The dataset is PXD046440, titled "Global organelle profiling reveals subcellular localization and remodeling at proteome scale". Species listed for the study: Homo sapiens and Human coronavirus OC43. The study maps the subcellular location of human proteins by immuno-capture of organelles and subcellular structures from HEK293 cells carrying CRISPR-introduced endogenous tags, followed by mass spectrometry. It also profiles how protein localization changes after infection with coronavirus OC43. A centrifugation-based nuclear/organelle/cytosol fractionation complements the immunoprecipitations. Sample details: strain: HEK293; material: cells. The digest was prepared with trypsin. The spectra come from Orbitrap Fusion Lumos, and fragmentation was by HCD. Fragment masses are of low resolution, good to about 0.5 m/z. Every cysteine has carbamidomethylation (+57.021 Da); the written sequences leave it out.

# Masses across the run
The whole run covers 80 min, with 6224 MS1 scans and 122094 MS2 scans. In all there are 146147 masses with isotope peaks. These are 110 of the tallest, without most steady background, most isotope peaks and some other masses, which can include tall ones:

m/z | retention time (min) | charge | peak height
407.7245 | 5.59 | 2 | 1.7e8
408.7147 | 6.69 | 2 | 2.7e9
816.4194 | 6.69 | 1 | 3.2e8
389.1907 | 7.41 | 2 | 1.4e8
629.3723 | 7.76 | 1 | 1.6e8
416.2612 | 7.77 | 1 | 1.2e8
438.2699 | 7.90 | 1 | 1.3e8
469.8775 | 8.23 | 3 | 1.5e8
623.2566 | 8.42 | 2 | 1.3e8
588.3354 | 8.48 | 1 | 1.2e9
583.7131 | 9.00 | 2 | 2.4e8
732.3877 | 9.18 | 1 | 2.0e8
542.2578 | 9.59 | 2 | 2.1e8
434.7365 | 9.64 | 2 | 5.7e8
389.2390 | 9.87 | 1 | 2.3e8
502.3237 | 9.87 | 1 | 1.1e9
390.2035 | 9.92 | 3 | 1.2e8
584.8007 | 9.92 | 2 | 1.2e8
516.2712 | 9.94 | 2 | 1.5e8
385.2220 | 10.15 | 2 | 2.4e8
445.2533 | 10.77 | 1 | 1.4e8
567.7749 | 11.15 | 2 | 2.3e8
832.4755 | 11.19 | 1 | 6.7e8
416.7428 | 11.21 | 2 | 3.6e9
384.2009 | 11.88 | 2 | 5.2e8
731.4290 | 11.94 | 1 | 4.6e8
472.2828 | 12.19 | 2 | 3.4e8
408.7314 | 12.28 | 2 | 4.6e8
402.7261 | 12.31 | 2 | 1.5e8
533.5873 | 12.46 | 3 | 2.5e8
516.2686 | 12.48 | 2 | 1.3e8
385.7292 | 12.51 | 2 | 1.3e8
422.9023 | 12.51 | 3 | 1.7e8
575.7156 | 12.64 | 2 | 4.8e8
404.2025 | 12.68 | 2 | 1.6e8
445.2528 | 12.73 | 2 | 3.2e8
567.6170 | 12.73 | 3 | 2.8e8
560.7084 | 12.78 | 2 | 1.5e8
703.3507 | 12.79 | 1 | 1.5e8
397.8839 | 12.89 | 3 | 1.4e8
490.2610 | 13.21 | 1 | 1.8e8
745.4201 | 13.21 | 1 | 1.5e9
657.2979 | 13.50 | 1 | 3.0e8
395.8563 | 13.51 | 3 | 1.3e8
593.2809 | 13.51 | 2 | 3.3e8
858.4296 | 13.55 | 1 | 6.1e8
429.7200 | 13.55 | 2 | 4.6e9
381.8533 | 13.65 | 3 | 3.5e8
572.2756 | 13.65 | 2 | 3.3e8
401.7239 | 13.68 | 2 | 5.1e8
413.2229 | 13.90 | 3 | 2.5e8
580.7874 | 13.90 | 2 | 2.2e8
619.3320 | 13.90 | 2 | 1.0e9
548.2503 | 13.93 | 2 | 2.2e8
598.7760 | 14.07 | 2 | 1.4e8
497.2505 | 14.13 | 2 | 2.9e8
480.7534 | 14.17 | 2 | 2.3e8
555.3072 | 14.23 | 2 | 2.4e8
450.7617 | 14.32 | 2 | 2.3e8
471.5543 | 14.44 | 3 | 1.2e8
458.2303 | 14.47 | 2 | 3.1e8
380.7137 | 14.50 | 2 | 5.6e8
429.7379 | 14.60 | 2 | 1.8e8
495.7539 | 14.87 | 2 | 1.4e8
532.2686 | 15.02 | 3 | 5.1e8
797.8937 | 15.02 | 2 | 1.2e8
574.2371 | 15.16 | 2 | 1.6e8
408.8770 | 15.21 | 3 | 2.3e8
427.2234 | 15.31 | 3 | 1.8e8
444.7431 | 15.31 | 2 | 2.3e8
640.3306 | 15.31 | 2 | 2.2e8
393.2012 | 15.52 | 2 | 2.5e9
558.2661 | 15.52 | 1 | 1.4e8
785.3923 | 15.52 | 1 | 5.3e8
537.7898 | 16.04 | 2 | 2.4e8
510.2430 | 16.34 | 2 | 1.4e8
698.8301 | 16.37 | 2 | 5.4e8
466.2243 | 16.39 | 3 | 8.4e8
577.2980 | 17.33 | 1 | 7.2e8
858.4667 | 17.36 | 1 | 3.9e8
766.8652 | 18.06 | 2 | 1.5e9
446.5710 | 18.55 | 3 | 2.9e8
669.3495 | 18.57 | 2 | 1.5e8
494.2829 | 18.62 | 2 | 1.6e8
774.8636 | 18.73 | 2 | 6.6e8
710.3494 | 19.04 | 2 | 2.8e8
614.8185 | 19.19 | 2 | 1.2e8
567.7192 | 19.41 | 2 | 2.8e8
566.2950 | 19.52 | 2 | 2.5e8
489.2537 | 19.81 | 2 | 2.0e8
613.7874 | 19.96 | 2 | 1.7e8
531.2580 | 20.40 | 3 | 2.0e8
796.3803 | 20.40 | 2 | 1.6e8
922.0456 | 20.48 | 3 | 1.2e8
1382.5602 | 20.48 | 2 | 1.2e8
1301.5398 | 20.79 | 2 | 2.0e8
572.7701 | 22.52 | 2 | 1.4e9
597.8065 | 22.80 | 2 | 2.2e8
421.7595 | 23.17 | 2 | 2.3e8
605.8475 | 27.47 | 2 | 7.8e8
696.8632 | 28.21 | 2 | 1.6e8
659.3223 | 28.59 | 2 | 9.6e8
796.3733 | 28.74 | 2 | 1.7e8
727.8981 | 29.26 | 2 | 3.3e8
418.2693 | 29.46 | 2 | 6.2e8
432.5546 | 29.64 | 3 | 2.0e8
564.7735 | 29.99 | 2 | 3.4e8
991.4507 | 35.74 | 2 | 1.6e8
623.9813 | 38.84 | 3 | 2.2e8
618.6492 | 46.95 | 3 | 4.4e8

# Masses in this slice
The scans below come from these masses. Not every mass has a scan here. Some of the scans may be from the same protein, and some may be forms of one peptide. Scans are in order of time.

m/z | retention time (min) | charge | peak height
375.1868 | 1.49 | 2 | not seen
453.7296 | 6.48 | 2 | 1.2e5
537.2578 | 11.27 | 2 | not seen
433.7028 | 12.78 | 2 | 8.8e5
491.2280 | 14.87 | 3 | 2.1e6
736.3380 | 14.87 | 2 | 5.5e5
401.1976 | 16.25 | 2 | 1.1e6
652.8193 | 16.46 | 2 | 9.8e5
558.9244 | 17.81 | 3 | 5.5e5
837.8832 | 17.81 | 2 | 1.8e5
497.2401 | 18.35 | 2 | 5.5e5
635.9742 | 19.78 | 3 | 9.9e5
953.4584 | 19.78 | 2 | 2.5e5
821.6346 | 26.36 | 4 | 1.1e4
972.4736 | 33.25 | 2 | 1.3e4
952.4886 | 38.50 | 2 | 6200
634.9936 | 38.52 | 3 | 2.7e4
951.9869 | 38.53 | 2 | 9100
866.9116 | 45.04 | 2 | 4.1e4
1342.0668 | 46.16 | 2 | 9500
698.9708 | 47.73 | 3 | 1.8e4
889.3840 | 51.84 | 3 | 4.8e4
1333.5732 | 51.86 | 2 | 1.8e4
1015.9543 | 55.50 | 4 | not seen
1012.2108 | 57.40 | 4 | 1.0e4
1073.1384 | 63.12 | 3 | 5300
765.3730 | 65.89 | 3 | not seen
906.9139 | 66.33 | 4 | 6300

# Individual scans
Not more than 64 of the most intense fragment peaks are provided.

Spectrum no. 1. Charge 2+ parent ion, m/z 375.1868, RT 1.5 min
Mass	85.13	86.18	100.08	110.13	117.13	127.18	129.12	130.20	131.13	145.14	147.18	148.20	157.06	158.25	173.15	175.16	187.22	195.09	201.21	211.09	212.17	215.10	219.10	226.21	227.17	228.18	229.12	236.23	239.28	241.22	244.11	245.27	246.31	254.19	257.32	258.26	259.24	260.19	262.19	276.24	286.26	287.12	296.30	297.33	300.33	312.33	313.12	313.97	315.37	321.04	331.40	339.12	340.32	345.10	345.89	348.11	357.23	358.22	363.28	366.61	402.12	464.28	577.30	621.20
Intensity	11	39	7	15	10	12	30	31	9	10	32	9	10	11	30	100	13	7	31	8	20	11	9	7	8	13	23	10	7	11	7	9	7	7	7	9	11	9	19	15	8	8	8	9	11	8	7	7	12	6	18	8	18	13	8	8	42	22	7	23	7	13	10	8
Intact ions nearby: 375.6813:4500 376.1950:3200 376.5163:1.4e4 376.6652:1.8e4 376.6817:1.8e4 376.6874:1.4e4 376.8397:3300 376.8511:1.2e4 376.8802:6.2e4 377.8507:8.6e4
Possible peptides:
#1 LDASSEK - weak, 60%
#2 other - weak, 40%
Labelled peaks: 129.12 = y1-H2O, 147.18 = y1, 201.21 = a2, 211.09 = b2-H2O, 229.12 = b2, 276.24 = y2, 300.33 = b3, 363.28 = y3

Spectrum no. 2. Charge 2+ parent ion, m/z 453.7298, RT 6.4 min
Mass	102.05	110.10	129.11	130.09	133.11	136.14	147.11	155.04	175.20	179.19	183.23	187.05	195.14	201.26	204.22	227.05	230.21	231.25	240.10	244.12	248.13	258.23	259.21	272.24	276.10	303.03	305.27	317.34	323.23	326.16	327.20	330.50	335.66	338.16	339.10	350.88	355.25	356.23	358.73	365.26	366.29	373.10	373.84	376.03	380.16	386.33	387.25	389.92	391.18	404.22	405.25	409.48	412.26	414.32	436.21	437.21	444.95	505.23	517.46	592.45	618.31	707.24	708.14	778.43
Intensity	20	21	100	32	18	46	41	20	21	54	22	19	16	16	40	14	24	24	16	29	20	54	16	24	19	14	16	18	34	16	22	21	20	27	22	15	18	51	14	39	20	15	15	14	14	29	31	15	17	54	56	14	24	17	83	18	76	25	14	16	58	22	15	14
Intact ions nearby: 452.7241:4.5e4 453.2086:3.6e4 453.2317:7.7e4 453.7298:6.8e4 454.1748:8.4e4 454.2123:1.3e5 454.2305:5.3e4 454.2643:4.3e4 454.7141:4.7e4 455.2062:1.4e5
Possible peptides:
#1 QADSTSIGK - very strong, 99%
Labelled peaks: 129.11 = y1-H2O, 147.11 = y1, 187.05 = y2-NH3, 204.22 = y2, 317.34 = y3, 389.92 = y8^2+, 404.22 = y4, 444.95 = prec-H2O^2+, 505.23 = y5, 592.45 = y6, 707.24 = y7, 778.43 = y8

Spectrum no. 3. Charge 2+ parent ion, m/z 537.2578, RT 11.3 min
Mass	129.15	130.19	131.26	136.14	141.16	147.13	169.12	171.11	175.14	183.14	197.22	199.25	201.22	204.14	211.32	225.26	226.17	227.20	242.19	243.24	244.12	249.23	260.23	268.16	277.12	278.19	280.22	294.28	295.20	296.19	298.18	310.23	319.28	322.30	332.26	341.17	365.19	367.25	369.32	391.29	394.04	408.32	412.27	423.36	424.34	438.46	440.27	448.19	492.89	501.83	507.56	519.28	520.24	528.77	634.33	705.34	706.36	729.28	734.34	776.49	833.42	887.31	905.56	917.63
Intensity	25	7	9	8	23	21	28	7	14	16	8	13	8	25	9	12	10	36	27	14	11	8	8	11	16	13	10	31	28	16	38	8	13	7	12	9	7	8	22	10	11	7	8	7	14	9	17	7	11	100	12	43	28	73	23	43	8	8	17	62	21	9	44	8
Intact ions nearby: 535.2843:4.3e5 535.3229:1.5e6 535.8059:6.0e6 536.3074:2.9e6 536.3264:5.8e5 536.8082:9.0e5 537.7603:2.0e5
Possible peptides:
#1 APEAAVSEDGK - very strong, 99%
Labelled peaks: 129.15 = y1-H2O, 141.16 = a2, 147.13 = y1, 169.12 = b2, 204.14 = y2, 268.16 = y5^2+, 280.22 = b3-H2O, 298.18 = b3, 319.28 = y3, 341.17 = a4, 369.32 = b4, 412.27 = a5, 440.27 = b5, 448.19 = y4, 501.83 = y10^2+, 634.33 = y6, 705.34 = y7, 706.36 = y7 isotope, 776.49 = y8, 905.56 = y9

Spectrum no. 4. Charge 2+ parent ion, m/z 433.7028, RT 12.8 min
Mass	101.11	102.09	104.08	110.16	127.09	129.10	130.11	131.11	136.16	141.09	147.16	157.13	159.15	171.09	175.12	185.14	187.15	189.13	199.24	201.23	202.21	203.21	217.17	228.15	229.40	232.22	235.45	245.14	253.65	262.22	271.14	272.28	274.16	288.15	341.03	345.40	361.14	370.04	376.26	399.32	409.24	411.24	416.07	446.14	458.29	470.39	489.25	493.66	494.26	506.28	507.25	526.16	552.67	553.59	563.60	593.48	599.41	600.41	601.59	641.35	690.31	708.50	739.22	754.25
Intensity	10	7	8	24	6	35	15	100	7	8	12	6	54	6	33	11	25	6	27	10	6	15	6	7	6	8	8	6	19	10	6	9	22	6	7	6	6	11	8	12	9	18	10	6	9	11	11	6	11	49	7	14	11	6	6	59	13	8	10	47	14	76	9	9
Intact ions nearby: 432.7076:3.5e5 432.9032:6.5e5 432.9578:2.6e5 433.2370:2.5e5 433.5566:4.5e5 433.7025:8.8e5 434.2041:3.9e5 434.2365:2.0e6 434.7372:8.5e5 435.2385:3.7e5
Possible peptides:
#1 SADSPSFR - very strong, 99%
Labelled peaks: 131.11 = a2, 141.09 = b2-H2O, 157.13 = y1-H2O, 159.15 = b2, 175.12 = y1, 253.65 = y4^2+, 274.16 = b3, 361.14 = b4, 409.24 = y3, 458.29 = b5, 489.25 = y4-NH3, 506.28 = y4, 507.25 = y4 isotope, 593.48 = y5, 708.50 = y6

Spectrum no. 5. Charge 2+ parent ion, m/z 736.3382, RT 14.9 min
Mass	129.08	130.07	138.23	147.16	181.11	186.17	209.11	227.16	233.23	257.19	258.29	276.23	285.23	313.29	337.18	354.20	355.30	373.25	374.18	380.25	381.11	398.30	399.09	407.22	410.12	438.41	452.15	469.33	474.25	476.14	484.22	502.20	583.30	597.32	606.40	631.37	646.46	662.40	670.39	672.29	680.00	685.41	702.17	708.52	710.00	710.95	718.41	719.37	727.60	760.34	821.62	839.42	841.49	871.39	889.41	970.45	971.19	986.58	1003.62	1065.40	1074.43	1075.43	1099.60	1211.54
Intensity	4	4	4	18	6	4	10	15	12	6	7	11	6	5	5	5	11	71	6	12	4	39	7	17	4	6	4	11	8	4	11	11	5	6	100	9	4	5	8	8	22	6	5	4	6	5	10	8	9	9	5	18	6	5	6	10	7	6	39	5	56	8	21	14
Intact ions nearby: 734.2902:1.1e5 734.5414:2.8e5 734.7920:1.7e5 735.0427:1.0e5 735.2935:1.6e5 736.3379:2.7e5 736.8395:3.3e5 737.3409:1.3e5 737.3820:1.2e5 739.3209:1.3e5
Possible peptides:
#1 LFHANEEEEPEK - very strong, 99%
Labelled peaks: 129.08 = y1-H2O, 130.07 = y1-NH3, 147.16 = y1, 233.23 = a2, 276.23 = y2, 355.30 = y3-H2O, 373.25 = y3, 374.18 = y3 isotope, 380.25 = b3-H2O, 381.11 = b3-H2O isotope, 398.30 = b3, 469.33 = b4, 484.22 = y4-H2O, 502.20 = y4, 583.30 = b5, 597.32 = y10-H2O^2+, 606.40 = y10^2+, 631.37 = y5, 680.00 = y11^2+, 727.60 = prec-H2O^2+, 760.34 = y6, 841.49 = b7, 871.39 = y7-H2O, 889.41 = y7, 970.45 = b8, 1003.62 = y8, 1074.43 = y9, 1075.43 = y9 isotope, 1099.60 = b9, 1211.54 = y10

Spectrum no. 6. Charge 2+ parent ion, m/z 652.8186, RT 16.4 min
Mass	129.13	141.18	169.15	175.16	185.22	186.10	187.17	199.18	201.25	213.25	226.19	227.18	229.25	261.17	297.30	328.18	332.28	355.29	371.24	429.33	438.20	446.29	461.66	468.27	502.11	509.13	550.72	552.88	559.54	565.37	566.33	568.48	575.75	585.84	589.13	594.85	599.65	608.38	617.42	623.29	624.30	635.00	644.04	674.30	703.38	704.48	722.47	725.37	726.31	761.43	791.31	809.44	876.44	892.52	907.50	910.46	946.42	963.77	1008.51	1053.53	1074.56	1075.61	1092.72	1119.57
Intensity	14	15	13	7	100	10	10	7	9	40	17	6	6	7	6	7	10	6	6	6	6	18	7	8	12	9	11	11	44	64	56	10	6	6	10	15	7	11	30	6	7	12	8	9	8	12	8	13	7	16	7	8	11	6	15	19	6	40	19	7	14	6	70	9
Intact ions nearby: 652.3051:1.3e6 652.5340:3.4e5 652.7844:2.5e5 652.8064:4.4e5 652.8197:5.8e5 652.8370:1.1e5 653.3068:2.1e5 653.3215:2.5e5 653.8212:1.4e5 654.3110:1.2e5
Possible peptides:
#1 LVESDSDINANK - very strong, 99%
Labelled peaks: 129.13 = y1-H2O, 185.22 = a2, 213.25 = b2, 261.17 = y2, 332.28 = y3, 446.29 = y4, 559.54 = y5, 644.04 = prec-H2O^2+, 674.30 = y6, 761.43 = y7, 876.44 = y8, 946.42 = y9-NH3, 1074.56 = y10-H2O, 1092.72 = y10

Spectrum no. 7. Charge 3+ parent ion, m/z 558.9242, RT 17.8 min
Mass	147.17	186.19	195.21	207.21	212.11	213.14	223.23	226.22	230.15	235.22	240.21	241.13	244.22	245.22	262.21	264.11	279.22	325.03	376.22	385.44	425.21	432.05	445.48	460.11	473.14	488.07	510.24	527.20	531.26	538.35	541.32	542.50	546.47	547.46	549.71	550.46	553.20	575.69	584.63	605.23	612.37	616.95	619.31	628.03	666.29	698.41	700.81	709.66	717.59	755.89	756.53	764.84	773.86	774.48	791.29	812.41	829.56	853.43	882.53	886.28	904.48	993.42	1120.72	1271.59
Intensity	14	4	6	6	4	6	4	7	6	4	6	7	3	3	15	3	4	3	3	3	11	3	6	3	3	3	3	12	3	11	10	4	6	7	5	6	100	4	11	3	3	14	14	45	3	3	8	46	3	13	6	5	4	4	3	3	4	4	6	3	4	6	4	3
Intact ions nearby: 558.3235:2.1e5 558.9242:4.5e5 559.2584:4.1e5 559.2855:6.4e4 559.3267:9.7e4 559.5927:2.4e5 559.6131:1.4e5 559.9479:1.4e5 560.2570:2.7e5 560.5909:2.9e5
Possible peptides:
#1 QEYSDRETQLYDK - very strong, 99%
Labelled peaks: 147.17 = y1, 230.15 = a2, 240.21 = b2-H2O, 241.13 = b2-NH3, 244.22 = y2-H2O, 262.21 = y2, 425.21 = y3, 527.20 = y8^2+, 538.35 = y4, 553.20 = prec-H2O^3+, 584.63 = y9^2+, 605.23 = b5-H2O, 616.95 = b10-H2O^2+, 628.03 = y10^2+, 666.29 = y5, 709.66 = y11^2+, 755.89 = b12-H2O^2+, 773.86 = y12^2+

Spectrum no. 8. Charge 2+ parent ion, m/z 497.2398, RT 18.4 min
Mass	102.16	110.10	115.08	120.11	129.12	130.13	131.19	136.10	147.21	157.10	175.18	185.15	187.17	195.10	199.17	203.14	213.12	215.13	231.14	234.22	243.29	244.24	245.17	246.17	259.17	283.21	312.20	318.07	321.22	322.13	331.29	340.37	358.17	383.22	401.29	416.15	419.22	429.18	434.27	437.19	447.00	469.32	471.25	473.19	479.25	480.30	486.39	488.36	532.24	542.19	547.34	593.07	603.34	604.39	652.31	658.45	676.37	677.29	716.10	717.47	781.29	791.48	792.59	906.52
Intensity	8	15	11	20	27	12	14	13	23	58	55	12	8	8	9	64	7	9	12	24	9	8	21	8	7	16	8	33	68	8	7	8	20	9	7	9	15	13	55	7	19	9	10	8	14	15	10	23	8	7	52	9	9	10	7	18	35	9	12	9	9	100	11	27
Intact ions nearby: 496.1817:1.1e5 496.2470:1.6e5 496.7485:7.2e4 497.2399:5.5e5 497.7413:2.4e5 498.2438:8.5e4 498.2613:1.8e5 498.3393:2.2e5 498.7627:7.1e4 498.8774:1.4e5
Possible peptides:
#1 SDDELLSSK - very strong, 99%
Labelled peaks: 129.12 = y1-H2O, 147.21 = y1, 175.18 = a2, 185.15 = b2-H2O, 203.14 = b2, 234.22 = y2, 318.07 = b3, 321.22 = y3, 419.22 = a4, 429.18 = b4-H2O, 434.27 = y4, 488.36 = prec-H2O^2+, 532.24 = a5, 542.19 = b5-H2O, 547.34 = y5, 658.45 = y6-H2O, 676.37 = y6, 677.29 = y6 isotope, 791.48 = y7, 792.59 = y7 isotope, 906.52 = y8

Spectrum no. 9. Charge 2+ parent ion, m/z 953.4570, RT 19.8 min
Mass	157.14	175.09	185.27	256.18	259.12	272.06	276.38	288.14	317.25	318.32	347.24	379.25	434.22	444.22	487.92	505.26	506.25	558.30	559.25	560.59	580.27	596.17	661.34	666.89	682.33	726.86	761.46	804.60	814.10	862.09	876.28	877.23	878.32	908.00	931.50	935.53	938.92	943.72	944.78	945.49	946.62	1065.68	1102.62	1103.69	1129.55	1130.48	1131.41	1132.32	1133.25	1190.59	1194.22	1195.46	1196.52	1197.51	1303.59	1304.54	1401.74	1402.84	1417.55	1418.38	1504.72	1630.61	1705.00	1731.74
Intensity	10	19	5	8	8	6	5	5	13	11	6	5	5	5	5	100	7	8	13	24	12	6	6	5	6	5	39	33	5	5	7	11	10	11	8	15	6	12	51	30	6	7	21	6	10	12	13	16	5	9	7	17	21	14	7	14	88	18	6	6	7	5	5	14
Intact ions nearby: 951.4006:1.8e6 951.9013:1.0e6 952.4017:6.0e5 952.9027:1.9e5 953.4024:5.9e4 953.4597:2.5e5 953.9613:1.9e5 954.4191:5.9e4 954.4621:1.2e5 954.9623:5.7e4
Possible peptides:
#1 AIAESLNSCRPSDASATR - very strong, 99%
Labelled peaks: 157.14 = a2 or y1-H2O, 175.09 = y1, 185.27 = b2, 256.18 = b3, 259.12 = y2-NH3, 276.38 = y2, 347.24 = y3, 434.22 = y4, 444.22 = a5, 505.26 = y5, 506.25 = y5 isotope, 661.34 = y12^2+, 682.33 = b7-NH3, 761.46 = y14^2+, 804.60 = y8, 944.78 = prec-H2O^2+, 1102.62 = b10, 1103.69 = b10 isotope, 1190.59 = y11-NH3, 1303.59 = y12-H2O, 1304.54 = y12-NH3, 1401.74 = b13, 1402.84 = b13 isotope, 1417.55 = y13-NH3, 1418.38 = y13-NH3 isotope, 1504.72 = y14-NH3, 1630.61 = b16, 1731.74 = b17

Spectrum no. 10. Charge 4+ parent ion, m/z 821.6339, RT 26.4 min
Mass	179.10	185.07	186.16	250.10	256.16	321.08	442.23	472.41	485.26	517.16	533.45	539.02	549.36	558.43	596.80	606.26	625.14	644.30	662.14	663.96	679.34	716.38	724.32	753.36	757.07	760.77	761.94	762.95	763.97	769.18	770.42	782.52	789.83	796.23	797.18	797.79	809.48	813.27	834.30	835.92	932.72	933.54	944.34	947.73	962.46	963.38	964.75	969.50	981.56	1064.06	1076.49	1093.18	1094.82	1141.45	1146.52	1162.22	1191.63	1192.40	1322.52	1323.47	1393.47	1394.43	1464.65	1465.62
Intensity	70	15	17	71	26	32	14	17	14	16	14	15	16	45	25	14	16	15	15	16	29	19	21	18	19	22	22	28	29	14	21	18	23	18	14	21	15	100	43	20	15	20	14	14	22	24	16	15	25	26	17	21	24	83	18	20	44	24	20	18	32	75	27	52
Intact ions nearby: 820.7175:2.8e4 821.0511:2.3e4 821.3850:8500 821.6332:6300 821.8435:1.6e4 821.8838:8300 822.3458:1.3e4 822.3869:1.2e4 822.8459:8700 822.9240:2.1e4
Possible peptides:
#1 DSASQGTGQGDPGPAAGHHAQPLALQATEAEADK - strong, 90%
Labelled peaks: 185.07 = b2-H2O, 256.16 = b3-H2O, 533.45 = y5, 644.30 = y6-H2O, 662.14 = y6, 796.23 = b18^2+, 834.30 = y8, 932.72 = y29^3+, 944.34 = y18^2+ or y9-H2O, 962.46 = y9, 964.75 = b21^2+, 1141.45 = b13-NH3, 1146.52 = y11

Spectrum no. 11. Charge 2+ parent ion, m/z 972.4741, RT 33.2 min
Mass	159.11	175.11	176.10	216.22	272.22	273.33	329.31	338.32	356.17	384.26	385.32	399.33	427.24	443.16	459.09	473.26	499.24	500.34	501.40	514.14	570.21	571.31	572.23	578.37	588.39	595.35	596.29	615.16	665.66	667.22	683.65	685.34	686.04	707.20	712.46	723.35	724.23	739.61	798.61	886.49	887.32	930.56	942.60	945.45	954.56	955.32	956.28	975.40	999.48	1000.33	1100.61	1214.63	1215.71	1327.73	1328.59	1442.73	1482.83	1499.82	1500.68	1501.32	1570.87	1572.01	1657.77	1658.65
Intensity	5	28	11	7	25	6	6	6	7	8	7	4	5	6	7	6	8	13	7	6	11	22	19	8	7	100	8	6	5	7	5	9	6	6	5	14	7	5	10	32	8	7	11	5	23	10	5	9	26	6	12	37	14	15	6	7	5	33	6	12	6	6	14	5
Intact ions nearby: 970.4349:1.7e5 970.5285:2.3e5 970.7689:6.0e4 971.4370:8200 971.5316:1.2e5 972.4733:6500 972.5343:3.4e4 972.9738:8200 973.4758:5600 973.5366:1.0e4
Possible peptides:
#1 ASQSAGDINTIYQPPEPR - very strong, 99%
Labelled peaks: 159.11 = b2, 175.11 = y1, 272.22 = y2, 356.17 = b4-H2O, 384.26 = y3-NH3, 427.24 = b5-H2O, 578.37 = y5-NH3, 595.35 = y5, 596.29 = y5 isotope, 712.46 = b8-H2O, 723.35 = y6, 724.23 = y6 isotope, 886.49 = y7, 887.32 = y7 isotope, 945.45 = b10, 999.48 = y8, 1000.33 = y8 isotope, 1100.61 = y9, 1214.63 = y10, 1215.71 = y10 isotope, 1327.73 = y11, 1328.59 = y11 isotope, 1442.73 = y12, 1482.83 = y13-NH3, 1499.82 = y13, 1500.68 = y13 isotope, 1570.87 = y14, 1572.01 = y14 isotope, 1657.77 = y15, 1658.65 = y15 isotope

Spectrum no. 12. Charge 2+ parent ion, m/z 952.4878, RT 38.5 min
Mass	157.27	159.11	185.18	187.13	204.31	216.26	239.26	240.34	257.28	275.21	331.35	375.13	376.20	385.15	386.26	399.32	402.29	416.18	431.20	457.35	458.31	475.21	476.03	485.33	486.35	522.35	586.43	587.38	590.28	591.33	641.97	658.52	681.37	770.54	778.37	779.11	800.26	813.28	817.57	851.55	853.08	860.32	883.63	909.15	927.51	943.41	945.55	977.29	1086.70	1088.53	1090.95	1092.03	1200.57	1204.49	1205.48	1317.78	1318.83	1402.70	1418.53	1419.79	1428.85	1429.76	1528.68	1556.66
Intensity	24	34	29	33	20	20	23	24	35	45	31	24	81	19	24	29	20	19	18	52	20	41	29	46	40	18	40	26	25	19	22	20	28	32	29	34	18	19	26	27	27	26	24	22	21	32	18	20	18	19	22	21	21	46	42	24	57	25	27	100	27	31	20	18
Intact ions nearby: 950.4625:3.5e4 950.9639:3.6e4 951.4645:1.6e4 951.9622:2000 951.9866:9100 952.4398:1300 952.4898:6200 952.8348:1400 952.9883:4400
Possible peptides:
#1 AIYHTLNLCNIDVTQK picked at isotope +1 - weak, 50%
#2 AIYHTLN[+0.9840]LCNIDVTQK - very weak, 35%
#3 other - very weak, 15%
Labelled peaks (best match): 157.27 = a2, 185.18 = b2, 257.28 = y2-H2O, 275.21 = y2, 376.20 = y3, 457.35 = a4 or y4-H2O, 475.21 = y4, 485.33 = b4, 586.43 = b5, 590.28 = y5, 681.37 = b6-H2O, 778.37 = y13^2+, 813.28 = b7, 817.57 = y7, 860.32 = y14^2+, 943.41 = prec-H2O^2+, 977.29 = y8, 1086.70 = b9, 1200.57 = b10, 1204.49 = y10, 1205.48 = y10 isotope, 1317.78 = y11, 1418.53 = y12, 1428.85 = b12

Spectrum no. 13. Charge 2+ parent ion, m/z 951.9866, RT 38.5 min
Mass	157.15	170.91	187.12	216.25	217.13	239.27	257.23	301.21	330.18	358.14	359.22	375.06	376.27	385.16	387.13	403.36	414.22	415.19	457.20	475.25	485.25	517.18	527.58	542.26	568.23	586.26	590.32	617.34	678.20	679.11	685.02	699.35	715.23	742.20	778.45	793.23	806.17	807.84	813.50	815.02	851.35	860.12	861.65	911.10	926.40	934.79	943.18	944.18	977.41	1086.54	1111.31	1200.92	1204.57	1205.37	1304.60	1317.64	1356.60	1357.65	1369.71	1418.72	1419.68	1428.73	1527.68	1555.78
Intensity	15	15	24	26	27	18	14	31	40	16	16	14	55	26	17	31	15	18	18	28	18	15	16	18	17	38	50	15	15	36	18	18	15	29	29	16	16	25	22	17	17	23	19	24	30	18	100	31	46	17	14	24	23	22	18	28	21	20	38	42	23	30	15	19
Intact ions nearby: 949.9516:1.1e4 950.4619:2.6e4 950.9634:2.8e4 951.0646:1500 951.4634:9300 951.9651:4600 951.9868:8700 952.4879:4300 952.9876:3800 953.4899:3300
Possible peptides:
#1 AIYHTLNLCNIDVTQK - very strong, 99%
Labelled peaks: 157.15 = a2, 257.23 = y2-H2O, 330.18 = b3-H2O, 358.14 = y3-H2O, 376.27 = y3, 457.20 = a4, 475.25 = y4, 485.25 = b4, 568.23 = b5-H2O, 586.26 = b5, 590.32 = y5, 699.35 = b6, 778.45 = y13^2+, 813.50 = b7, 815.02 = b14^2+, 860.12 = y14^2+, 926.40 = b8, 943.18 = prec-H2O^2+, 977.41 = y8, 1086.54 = b9, 1204.57 = y10, 1205.37 = y10 isotope, 1317.64 = y11, 1418.72 = y12, 1419.68 = y12 isotope, 1428.73 = b12, 1527.68 = b13, 1555.78 = y13

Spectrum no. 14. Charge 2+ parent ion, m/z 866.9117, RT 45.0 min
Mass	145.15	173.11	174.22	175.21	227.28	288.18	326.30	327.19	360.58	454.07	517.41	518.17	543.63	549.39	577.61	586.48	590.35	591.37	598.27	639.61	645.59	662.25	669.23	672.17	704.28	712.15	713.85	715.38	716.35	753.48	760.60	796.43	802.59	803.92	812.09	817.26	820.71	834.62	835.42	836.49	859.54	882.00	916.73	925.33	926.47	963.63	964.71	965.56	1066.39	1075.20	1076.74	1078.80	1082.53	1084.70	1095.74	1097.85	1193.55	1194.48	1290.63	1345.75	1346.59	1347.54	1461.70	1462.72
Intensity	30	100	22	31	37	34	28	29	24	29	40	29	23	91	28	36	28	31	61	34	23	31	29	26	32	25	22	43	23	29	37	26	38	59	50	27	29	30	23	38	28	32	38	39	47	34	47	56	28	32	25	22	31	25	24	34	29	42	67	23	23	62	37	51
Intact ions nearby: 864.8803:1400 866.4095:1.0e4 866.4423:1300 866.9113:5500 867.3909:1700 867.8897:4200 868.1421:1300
Possible peptides:
#1 TAVDGPDLEMLTGQ[+0.9840]ER - weak, 45%
#2 TAVDGPDLEMLTGQER picked at isotope +1 - weak, 40%
#3 other - very weak, 15%
Labelled peaks (best match): 145.15 = a2, 173.11 = b2, 175.21 = y1, 591.37 = y5, 645.59 = y11^2+, 704.28 = y6, 964.71 = y8, 1346.59 = y12, 1461.70 = y13

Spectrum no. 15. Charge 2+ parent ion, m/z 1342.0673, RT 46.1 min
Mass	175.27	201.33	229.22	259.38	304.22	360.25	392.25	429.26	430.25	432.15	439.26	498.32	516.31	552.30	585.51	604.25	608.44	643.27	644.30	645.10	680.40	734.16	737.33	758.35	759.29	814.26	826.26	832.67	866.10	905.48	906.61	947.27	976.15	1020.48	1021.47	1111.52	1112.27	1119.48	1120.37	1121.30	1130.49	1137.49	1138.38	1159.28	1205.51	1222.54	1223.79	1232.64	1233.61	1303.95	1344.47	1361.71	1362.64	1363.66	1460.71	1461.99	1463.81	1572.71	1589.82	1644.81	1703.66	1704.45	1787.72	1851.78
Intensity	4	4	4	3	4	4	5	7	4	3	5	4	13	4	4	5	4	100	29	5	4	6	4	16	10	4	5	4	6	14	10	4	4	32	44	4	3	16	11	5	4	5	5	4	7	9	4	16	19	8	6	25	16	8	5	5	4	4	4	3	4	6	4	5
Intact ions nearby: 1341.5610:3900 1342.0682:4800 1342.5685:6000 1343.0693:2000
Possible peptides:
#1 EVEETDEM[+15.9949]DQ[+0.9840]VELVDFDPNQER - weak, 50%
#2 EVEETDEM[+15.9949]DQVELVDFDPNQER picked at isotope +1 - weak, 40%
Labelled peaks (best match): 175.27 = y1, 229.22 = b2, 304.22 = y2, 432.15 = y3, 643.27 = y5, 644.30 = y5 isotope, 758.35 = y6, 759.29 = y6 isotope, 814.26 = b7-H2O, 905.48 = y7, 906.61 = y7 isotope, 1020.48 = y8, 1119.48 = y9, 1120.37 = y9 isotope, 1205.51 = b10-H2O, 1232.64 = y10, 1361.71 = y11, 1362.64 = y11 isotope, 1460.71 = y12, 1572.71 = y13-NH3, 1589.82 = y13, 1851.78 = y15

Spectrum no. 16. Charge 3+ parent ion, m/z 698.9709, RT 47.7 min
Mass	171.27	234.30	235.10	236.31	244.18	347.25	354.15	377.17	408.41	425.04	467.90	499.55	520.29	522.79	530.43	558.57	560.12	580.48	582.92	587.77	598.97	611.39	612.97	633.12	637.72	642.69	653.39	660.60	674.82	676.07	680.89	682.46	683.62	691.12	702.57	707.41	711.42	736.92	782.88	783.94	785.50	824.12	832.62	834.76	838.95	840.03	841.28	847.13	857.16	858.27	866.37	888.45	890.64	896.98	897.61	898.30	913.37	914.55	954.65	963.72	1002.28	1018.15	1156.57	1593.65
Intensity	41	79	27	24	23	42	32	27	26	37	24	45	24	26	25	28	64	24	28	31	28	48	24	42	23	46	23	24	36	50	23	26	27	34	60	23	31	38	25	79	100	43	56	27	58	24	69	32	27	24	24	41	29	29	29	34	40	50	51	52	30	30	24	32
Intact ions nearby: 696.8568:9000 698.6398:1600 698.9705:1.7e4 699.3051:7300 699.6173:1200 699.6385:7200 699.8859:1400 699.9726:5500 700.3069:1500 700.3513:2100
Possible peptides: unidentified

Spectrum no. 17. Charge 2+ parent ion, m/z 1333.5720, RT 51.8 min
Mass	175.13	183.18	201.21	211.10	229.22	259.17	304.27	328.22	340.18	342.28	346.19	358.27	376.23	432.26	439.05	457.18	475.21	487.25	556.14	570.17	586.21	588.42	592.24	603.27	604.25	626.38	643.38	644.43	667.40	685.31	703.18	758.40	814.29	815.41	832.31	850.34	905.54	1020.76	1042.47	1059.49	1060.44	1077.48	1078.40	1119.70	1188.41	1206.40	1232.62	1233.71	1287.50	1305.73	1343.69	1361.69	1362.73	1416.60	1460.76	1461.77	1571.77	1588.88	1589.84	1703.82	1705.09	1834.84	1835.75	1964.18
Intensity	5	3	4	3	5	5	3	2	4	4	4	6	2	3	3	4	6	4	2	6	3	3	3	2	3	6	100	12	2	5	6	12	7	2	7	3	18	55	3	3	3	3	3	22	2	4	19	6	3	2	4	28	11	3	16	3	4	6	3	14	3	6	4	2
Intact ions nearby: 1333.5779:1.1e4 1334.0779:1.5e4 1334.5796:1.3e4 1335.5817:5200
Possible peptides:
#1 EVEETDEMDQVELVDFDPNQER - very strong, 99%
Labelled peaks: 175.13 = y1, 201.21 = a2, 211.10 = b2-H2O, 229.22 = b2, 304.27 = y2, 340.18 = b3-H2O, 358.27 = b3, 432.26 = y3, 487.25 = b4, 570.17 = b5-H2O, 588.42 = b5, 626.38 = y5-NH3, 643.38 = y5, 644.43 = y5 isotope, 685.31 = b6-H2O, 703.18 = b6, 758.40 = y6, 814.29 = b7-H2O, 815.41 = b7-H2O isotope, 832.31 = b7, 905.54 = y7, 1060.44 = b9-H2O, 1078.40 = b9, 1119.70 = y9, 1188.41 = b10-H2O, 1206.40 = b10, 1232.62 = y10, 1233.71 = y10 isotope, 1287.50 = b11-H2O, 1343.69 = y11-H2O, 1361.69 = y11, 1362.73 = y11 isotope, 1416.60 = b12-H2O, 1460.76 = y12, 1461.77 = y12 isotope, 1571.77 = y13-NH3, 1588.88 = y13, 1589.84 = y13 isotope, 1703.82 = y14, 1834.84 = y15, 1835.75 = y15 isotope

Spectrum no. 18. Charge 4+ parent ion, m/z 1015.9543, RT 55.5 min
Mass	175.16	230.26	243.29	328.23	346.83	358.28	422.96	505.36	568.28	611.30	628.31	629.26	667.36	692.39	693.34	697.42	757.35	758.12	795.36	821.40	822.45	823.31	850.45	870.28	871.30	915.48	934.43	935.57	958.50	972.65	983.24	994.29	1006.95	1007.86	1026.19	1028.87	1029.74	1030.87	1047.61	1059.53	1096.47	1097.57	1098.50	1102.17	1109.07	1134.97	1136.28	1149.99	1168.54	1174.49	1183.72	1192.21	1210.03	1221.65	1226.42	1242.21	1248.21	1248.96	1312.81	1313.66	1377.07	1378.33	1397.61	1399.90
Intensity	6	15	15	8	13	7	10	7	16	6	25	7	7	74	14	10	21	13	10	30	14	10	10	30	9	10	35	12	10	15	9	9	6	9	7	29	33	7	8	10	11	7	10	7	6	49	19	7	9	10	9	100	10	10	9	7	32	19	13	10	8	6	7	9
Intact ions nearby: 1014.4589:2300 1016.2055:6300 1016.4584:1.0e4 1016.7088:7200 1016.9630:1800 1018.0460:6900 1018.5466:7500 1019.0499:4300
Possible peptides:
#1 TQQFFDEAELHHQQMADPDLLEESSSLLEPSEM[+15.9949]GR - very strong, 99%
Labelled peaks: 175.16 = y1, 230.26 = b2, 346.83 = y6^2+, 358.28 = b3, 505.36 = b4, 611.30 = y11^2+, 692.39 = y6, 693.34 = y6 isotope, 757.35 = b19^3+, 821.40 = y7, 822.45 = y7 isotope, 934.43 = y8, 935.57 = y8 isotope, 1028.87 = b17^2+, 1047.61 = y9, 1096.47 = b9 or y20^2+, 1134.97 = b19^2+, 1221.65 = y11, 1248.21 = b21^2+, 1312.81 = b22^2+, 1377.07 = b23^2+

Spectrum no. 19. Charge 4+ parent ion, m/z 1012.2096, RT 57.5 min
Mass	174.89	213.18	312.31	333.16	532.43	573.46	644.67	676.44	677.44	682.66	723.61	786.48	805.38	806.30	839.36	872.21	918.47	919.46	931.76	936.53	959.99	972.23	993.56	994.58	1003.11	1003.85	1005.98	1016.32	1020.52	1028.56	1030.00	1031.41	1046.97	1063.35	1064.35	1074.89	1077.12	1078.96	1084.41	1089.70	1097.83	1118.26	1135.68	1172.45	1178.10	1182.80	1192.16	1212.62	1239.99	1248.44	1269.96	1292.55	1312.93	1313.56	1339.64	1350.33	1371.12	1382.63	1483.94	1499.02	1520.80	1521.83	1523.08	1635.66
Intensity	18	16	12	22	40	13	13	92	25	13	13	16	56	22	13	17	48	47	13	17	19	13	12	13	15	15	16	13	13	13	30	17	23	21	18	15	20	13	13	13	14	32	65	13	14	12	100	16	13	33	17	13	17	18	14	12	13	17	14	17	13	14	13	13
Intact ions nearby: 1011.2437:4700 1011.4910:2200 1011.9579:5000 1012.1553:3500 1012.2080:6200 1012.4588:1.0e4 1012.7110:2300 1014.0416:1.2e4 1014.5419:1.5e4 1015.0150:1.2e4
Possible peptides:
#1 TQQFFDEAELHHQQ[+0.9840]MADPDLLEESSSLLEPSEMGR - weak, 45%
#2 TQQFFDEAELHHQQMADPDLLEESSSLLEPSEMGR picked at isotope +1 - very weak, 20%
#3 TQ[+0.9840]QFFDEAELHHQQMADPDLLEESSSLLEPSEMGR - very weak, 10%
#4 TQQFFDEAELHHQ[+0.9840]QMADPDLLEESSSLLEPSEMGR - very weak, 10%
#5 other - very weak, 15%
Labelled peaks (best match): 174.89 = y1, 676.44 = y6, 677.44 = y6 isotope, 805.38 = y7, 806.30 = y7 isotope, 918.47 = y8, 936.53 = b15^2+, 972.23 = b16^2+, 1005.98 = b26^3+, 1020.52 = b17-H2O^2+, 1031.41 = y9, 1118.26 = y10, 1135.68 = b19^2+, 1192.16 = b20^2+, 1248.44 = b21^2+, 1292.55 = y12, 1313.56 = b22^2+

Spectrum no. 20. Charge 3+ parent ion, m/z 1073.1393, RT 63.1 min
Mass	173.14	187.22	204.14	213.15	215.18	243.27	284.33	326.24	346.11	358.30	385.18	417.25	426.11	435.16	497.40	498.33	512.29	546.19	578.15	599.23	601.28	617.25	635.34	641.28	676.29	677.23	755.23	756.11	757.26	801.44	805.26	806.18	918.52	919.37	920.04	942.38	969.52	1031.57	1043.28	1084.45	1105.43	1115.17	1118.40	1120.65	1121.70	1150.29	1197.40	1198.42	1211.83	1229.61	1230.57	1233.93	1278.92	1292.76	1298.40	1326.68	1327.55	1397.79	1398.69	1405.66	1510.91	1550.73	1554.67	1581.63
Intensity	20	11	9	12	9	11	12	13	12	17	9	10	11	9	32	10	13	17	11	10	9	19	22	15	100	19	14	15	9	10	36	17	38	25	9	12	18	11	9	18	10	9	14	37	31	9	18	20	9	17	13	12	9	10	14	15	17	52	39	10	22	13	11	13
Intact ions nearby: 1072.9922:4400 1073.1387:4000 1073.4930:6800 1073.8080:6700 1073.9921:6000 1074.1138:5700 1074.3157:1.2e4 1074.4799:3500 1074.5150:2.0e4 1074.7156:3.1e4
Possible peptides:
#1 TQQFFDEM[+15.9949]ADPDLLEESSSLLEPSEMGR - strong, 90%
Labelled peaks: 213.15 = b2-NH3, 215.18 = y2-NH3, 358.30 = b3, 635.34 = b5-NH3, 676.29 = y6, 677.23 = y6 isotope, 805.26 = y7, 806.18 = y7 isotope, 918.52 = y8, 919.37 = y8 isotope, 1031.57 = y9, 1118.40 = y10, 1198.42 = b21-H2O^2+, 1229.61 = b10, 1230.57 = b10 isotope, 1292.76 = y12, 1326.68 = b11, 1550.73 = y14, 1554.67 = b13

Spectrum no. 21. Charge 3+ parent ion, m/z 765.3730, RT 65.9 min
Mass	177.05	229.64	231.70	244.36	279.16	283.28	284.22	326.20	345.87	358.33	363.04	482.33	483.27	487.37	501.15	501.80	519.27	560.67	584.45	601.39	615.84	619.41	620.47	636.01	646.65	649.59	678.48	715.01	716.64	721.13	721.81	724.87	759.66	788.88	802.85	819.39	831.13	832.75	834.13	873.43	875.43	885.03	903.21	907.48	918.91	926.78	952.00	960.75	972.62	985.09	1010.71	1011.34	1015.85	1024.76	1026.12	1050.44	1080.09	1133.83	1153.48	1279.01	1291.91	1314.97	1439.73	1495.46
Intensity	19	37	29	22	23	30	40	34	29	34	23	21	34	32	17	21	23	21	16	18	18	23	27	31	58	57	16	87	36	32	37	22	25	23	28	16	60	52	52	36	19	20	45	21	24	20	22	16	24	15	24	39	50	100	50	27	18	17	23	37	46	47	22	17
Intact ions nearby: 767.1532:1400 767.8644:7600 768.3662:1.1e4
Possible peptides: unassigned

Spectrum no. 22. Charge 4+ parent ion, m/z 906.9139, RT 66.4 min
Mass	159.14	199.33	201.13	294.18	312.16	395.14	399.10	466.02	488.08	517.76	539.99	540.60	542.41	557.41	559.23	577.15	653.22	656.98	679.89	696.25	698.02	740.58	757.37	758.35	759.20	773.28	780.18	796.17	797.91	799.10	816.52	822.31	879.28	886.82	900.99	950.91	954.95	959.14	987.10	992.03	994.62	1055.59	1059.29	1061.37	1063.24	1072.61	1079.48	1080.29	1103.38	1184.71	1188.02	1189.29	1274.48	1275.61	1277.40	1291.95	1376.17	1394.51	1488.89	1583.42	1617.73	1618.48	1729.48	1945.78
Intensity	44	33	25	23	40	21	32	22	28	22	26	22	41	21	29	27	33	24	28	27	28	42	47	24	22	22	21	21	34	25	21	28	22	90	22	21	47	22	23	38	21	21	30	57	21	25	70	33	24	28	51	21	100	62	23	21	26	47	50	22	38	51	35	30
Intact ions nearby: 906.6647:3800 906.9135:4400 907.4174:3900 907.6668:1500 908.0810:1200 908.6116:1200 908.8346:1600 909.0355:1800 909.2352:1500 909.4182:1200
Possible peptides:
#1 EALKDEYDDLSDLTAAQQETLSDWESQFTFK picked at isotope +1 - weak, 50%
#2 EALKDEYDDLSDLTAAQ[+0.9840]QETLSDWESQFTFK - very weak, 20%
#3 EALKDEYDDLSDLTAAQQ[+0.9840]ETLSDWESQFTFK - very weak, 15%
#4 other - very weak, 15%
Labelled peaks (best match): 159.14 = imm. W, 201.13 = b2, 294.18 = y2, 395.14 = y3, 540.60 = b9^2+, 542.41 = y4, 557.41 = b5, 698.02 = b12^2+, 757.37 = y6, 758.35 = y6 isotope, 1055.59 = y8-NH3, 1059.29 = y18^2+, 1061.37 = b9-H2O, 1072.61 = y8, 1079.48 = b9, 1080.29 = b9 isotope, 1274.48 = y10, 1275.61 = y10 isotope, 1394.51 = b12, 1488.89 = y12, 1617.73 = y13

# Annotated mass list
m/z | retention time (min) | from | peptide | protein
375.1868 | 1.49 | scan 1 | LDASSEK (uncertain) | -
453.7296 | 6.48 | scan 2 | QADSTSIGK | GPRIN1
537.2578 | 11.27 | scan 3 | APEAAVSEDGK | NAV1
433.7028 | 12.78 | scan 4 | SADSPSFR | MAP3K3
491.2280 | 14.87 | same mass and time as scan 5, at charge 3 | LFHANEEEEPEK | NAV1
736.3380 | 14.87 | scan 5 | LFHANEEEEPEK | NAV1
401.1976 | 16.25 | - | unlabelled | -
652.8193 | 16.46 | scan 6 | LVESDSDINANK | NAV1
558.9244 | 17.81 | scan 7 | QEYSDRETQLYDK | MAP3K3
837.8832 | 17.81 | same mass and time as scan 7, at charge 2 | QEYSDRETQLYDK | MAP3K3
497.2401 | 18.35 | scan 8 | SDDELLSSK | NAV1
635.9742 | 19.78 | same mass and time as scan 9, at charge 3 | AIAESLNSCRPSDASATR | UIMC1
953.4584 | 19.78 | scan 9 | AIAESLNSCRPSDASATR | UIMC1
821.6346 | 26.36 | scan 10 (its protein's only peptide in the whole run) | DSASQGTGQGDPGPAAGHHAQPLALQATEAEADK | CEP152 (rests on one peptide)
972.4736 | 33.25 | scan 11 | ASQSAGDINTIYQPPEPR | MAP3K3
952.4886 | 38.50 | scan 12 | AIYHTLNLCNIDVTQK picked at isotope +1 (only a guess) | ATP6V0A1, if the peptide is right
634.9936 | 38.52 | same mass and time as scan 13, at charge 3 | AIYHTLNLCNIDVTQK | ATP6V0A1
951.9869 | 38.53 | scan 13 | AIYHTLNLCNIDVTQK | ATP6V0A1
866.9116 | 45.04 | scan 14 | TAVDGPDLEMLTGQ[+0.9840]ER (uncertain) | FKBP8
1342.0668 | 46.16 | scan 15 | EVEETDEM[+15.9949]DQ[+0.9840]VELVDFDPNQER (uncertain) | DNAJA1
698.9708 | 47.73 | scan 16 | unlabelled | -
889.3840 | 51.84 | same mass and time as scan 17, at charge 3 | EVEETDEMDQVELVDFDPNQER | DNAJA1
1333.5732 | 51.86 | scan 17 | EVEETDEMDQVELVDFDPNQER | DNAJA1
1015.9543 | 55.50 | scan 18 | TQQFFDEAELHHQQMADPDLLEESSSLLEPSEM[+15.9949]GR | a variant or close relative of ATP6V0A1
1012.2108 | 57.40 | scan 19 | TQQFFDEAELHHQQ[+0.9840]MADPDLLEESSSLLEPSEMGR (modification uncertain) | a variant or close relative of ATP6V0A1
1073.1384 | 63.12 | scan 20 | TQQFFDEM[+15.9949]ADPDLLEESSSLLEPSEMGR | ATP6V0A1
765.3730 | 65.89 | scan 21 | unlabelled | -
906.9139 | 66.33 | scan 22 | EALKDEYDDLSDLTAAQQETLSDWESQFTFK picked at isotope +1 (modification uncertain) | PGRMC1

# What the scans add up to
- Scans 3, 5, 6 and 8: 4 peptides of Neuron navigator 1 (NAV1, Q8NEY1). These scans cover residues 188-207, 1293-1304 and 1698-1709 of its 1877 residues.
- Scans 4, 7 and 11: 3 peptides of Mitogen-activated protein kinase kinase kinase 3 (MAP3K3, Q99759). These scans cover residues 144-161, 234-241 and 256-268 of its 626 residues.
- Scans 13, 18, 19 and 20: 3 peptides of V-type proton ATPase 116 kDa subunit a 1 (ATP6V0A1, Q93050) or of its close relatives. Scan 12 may belong here too.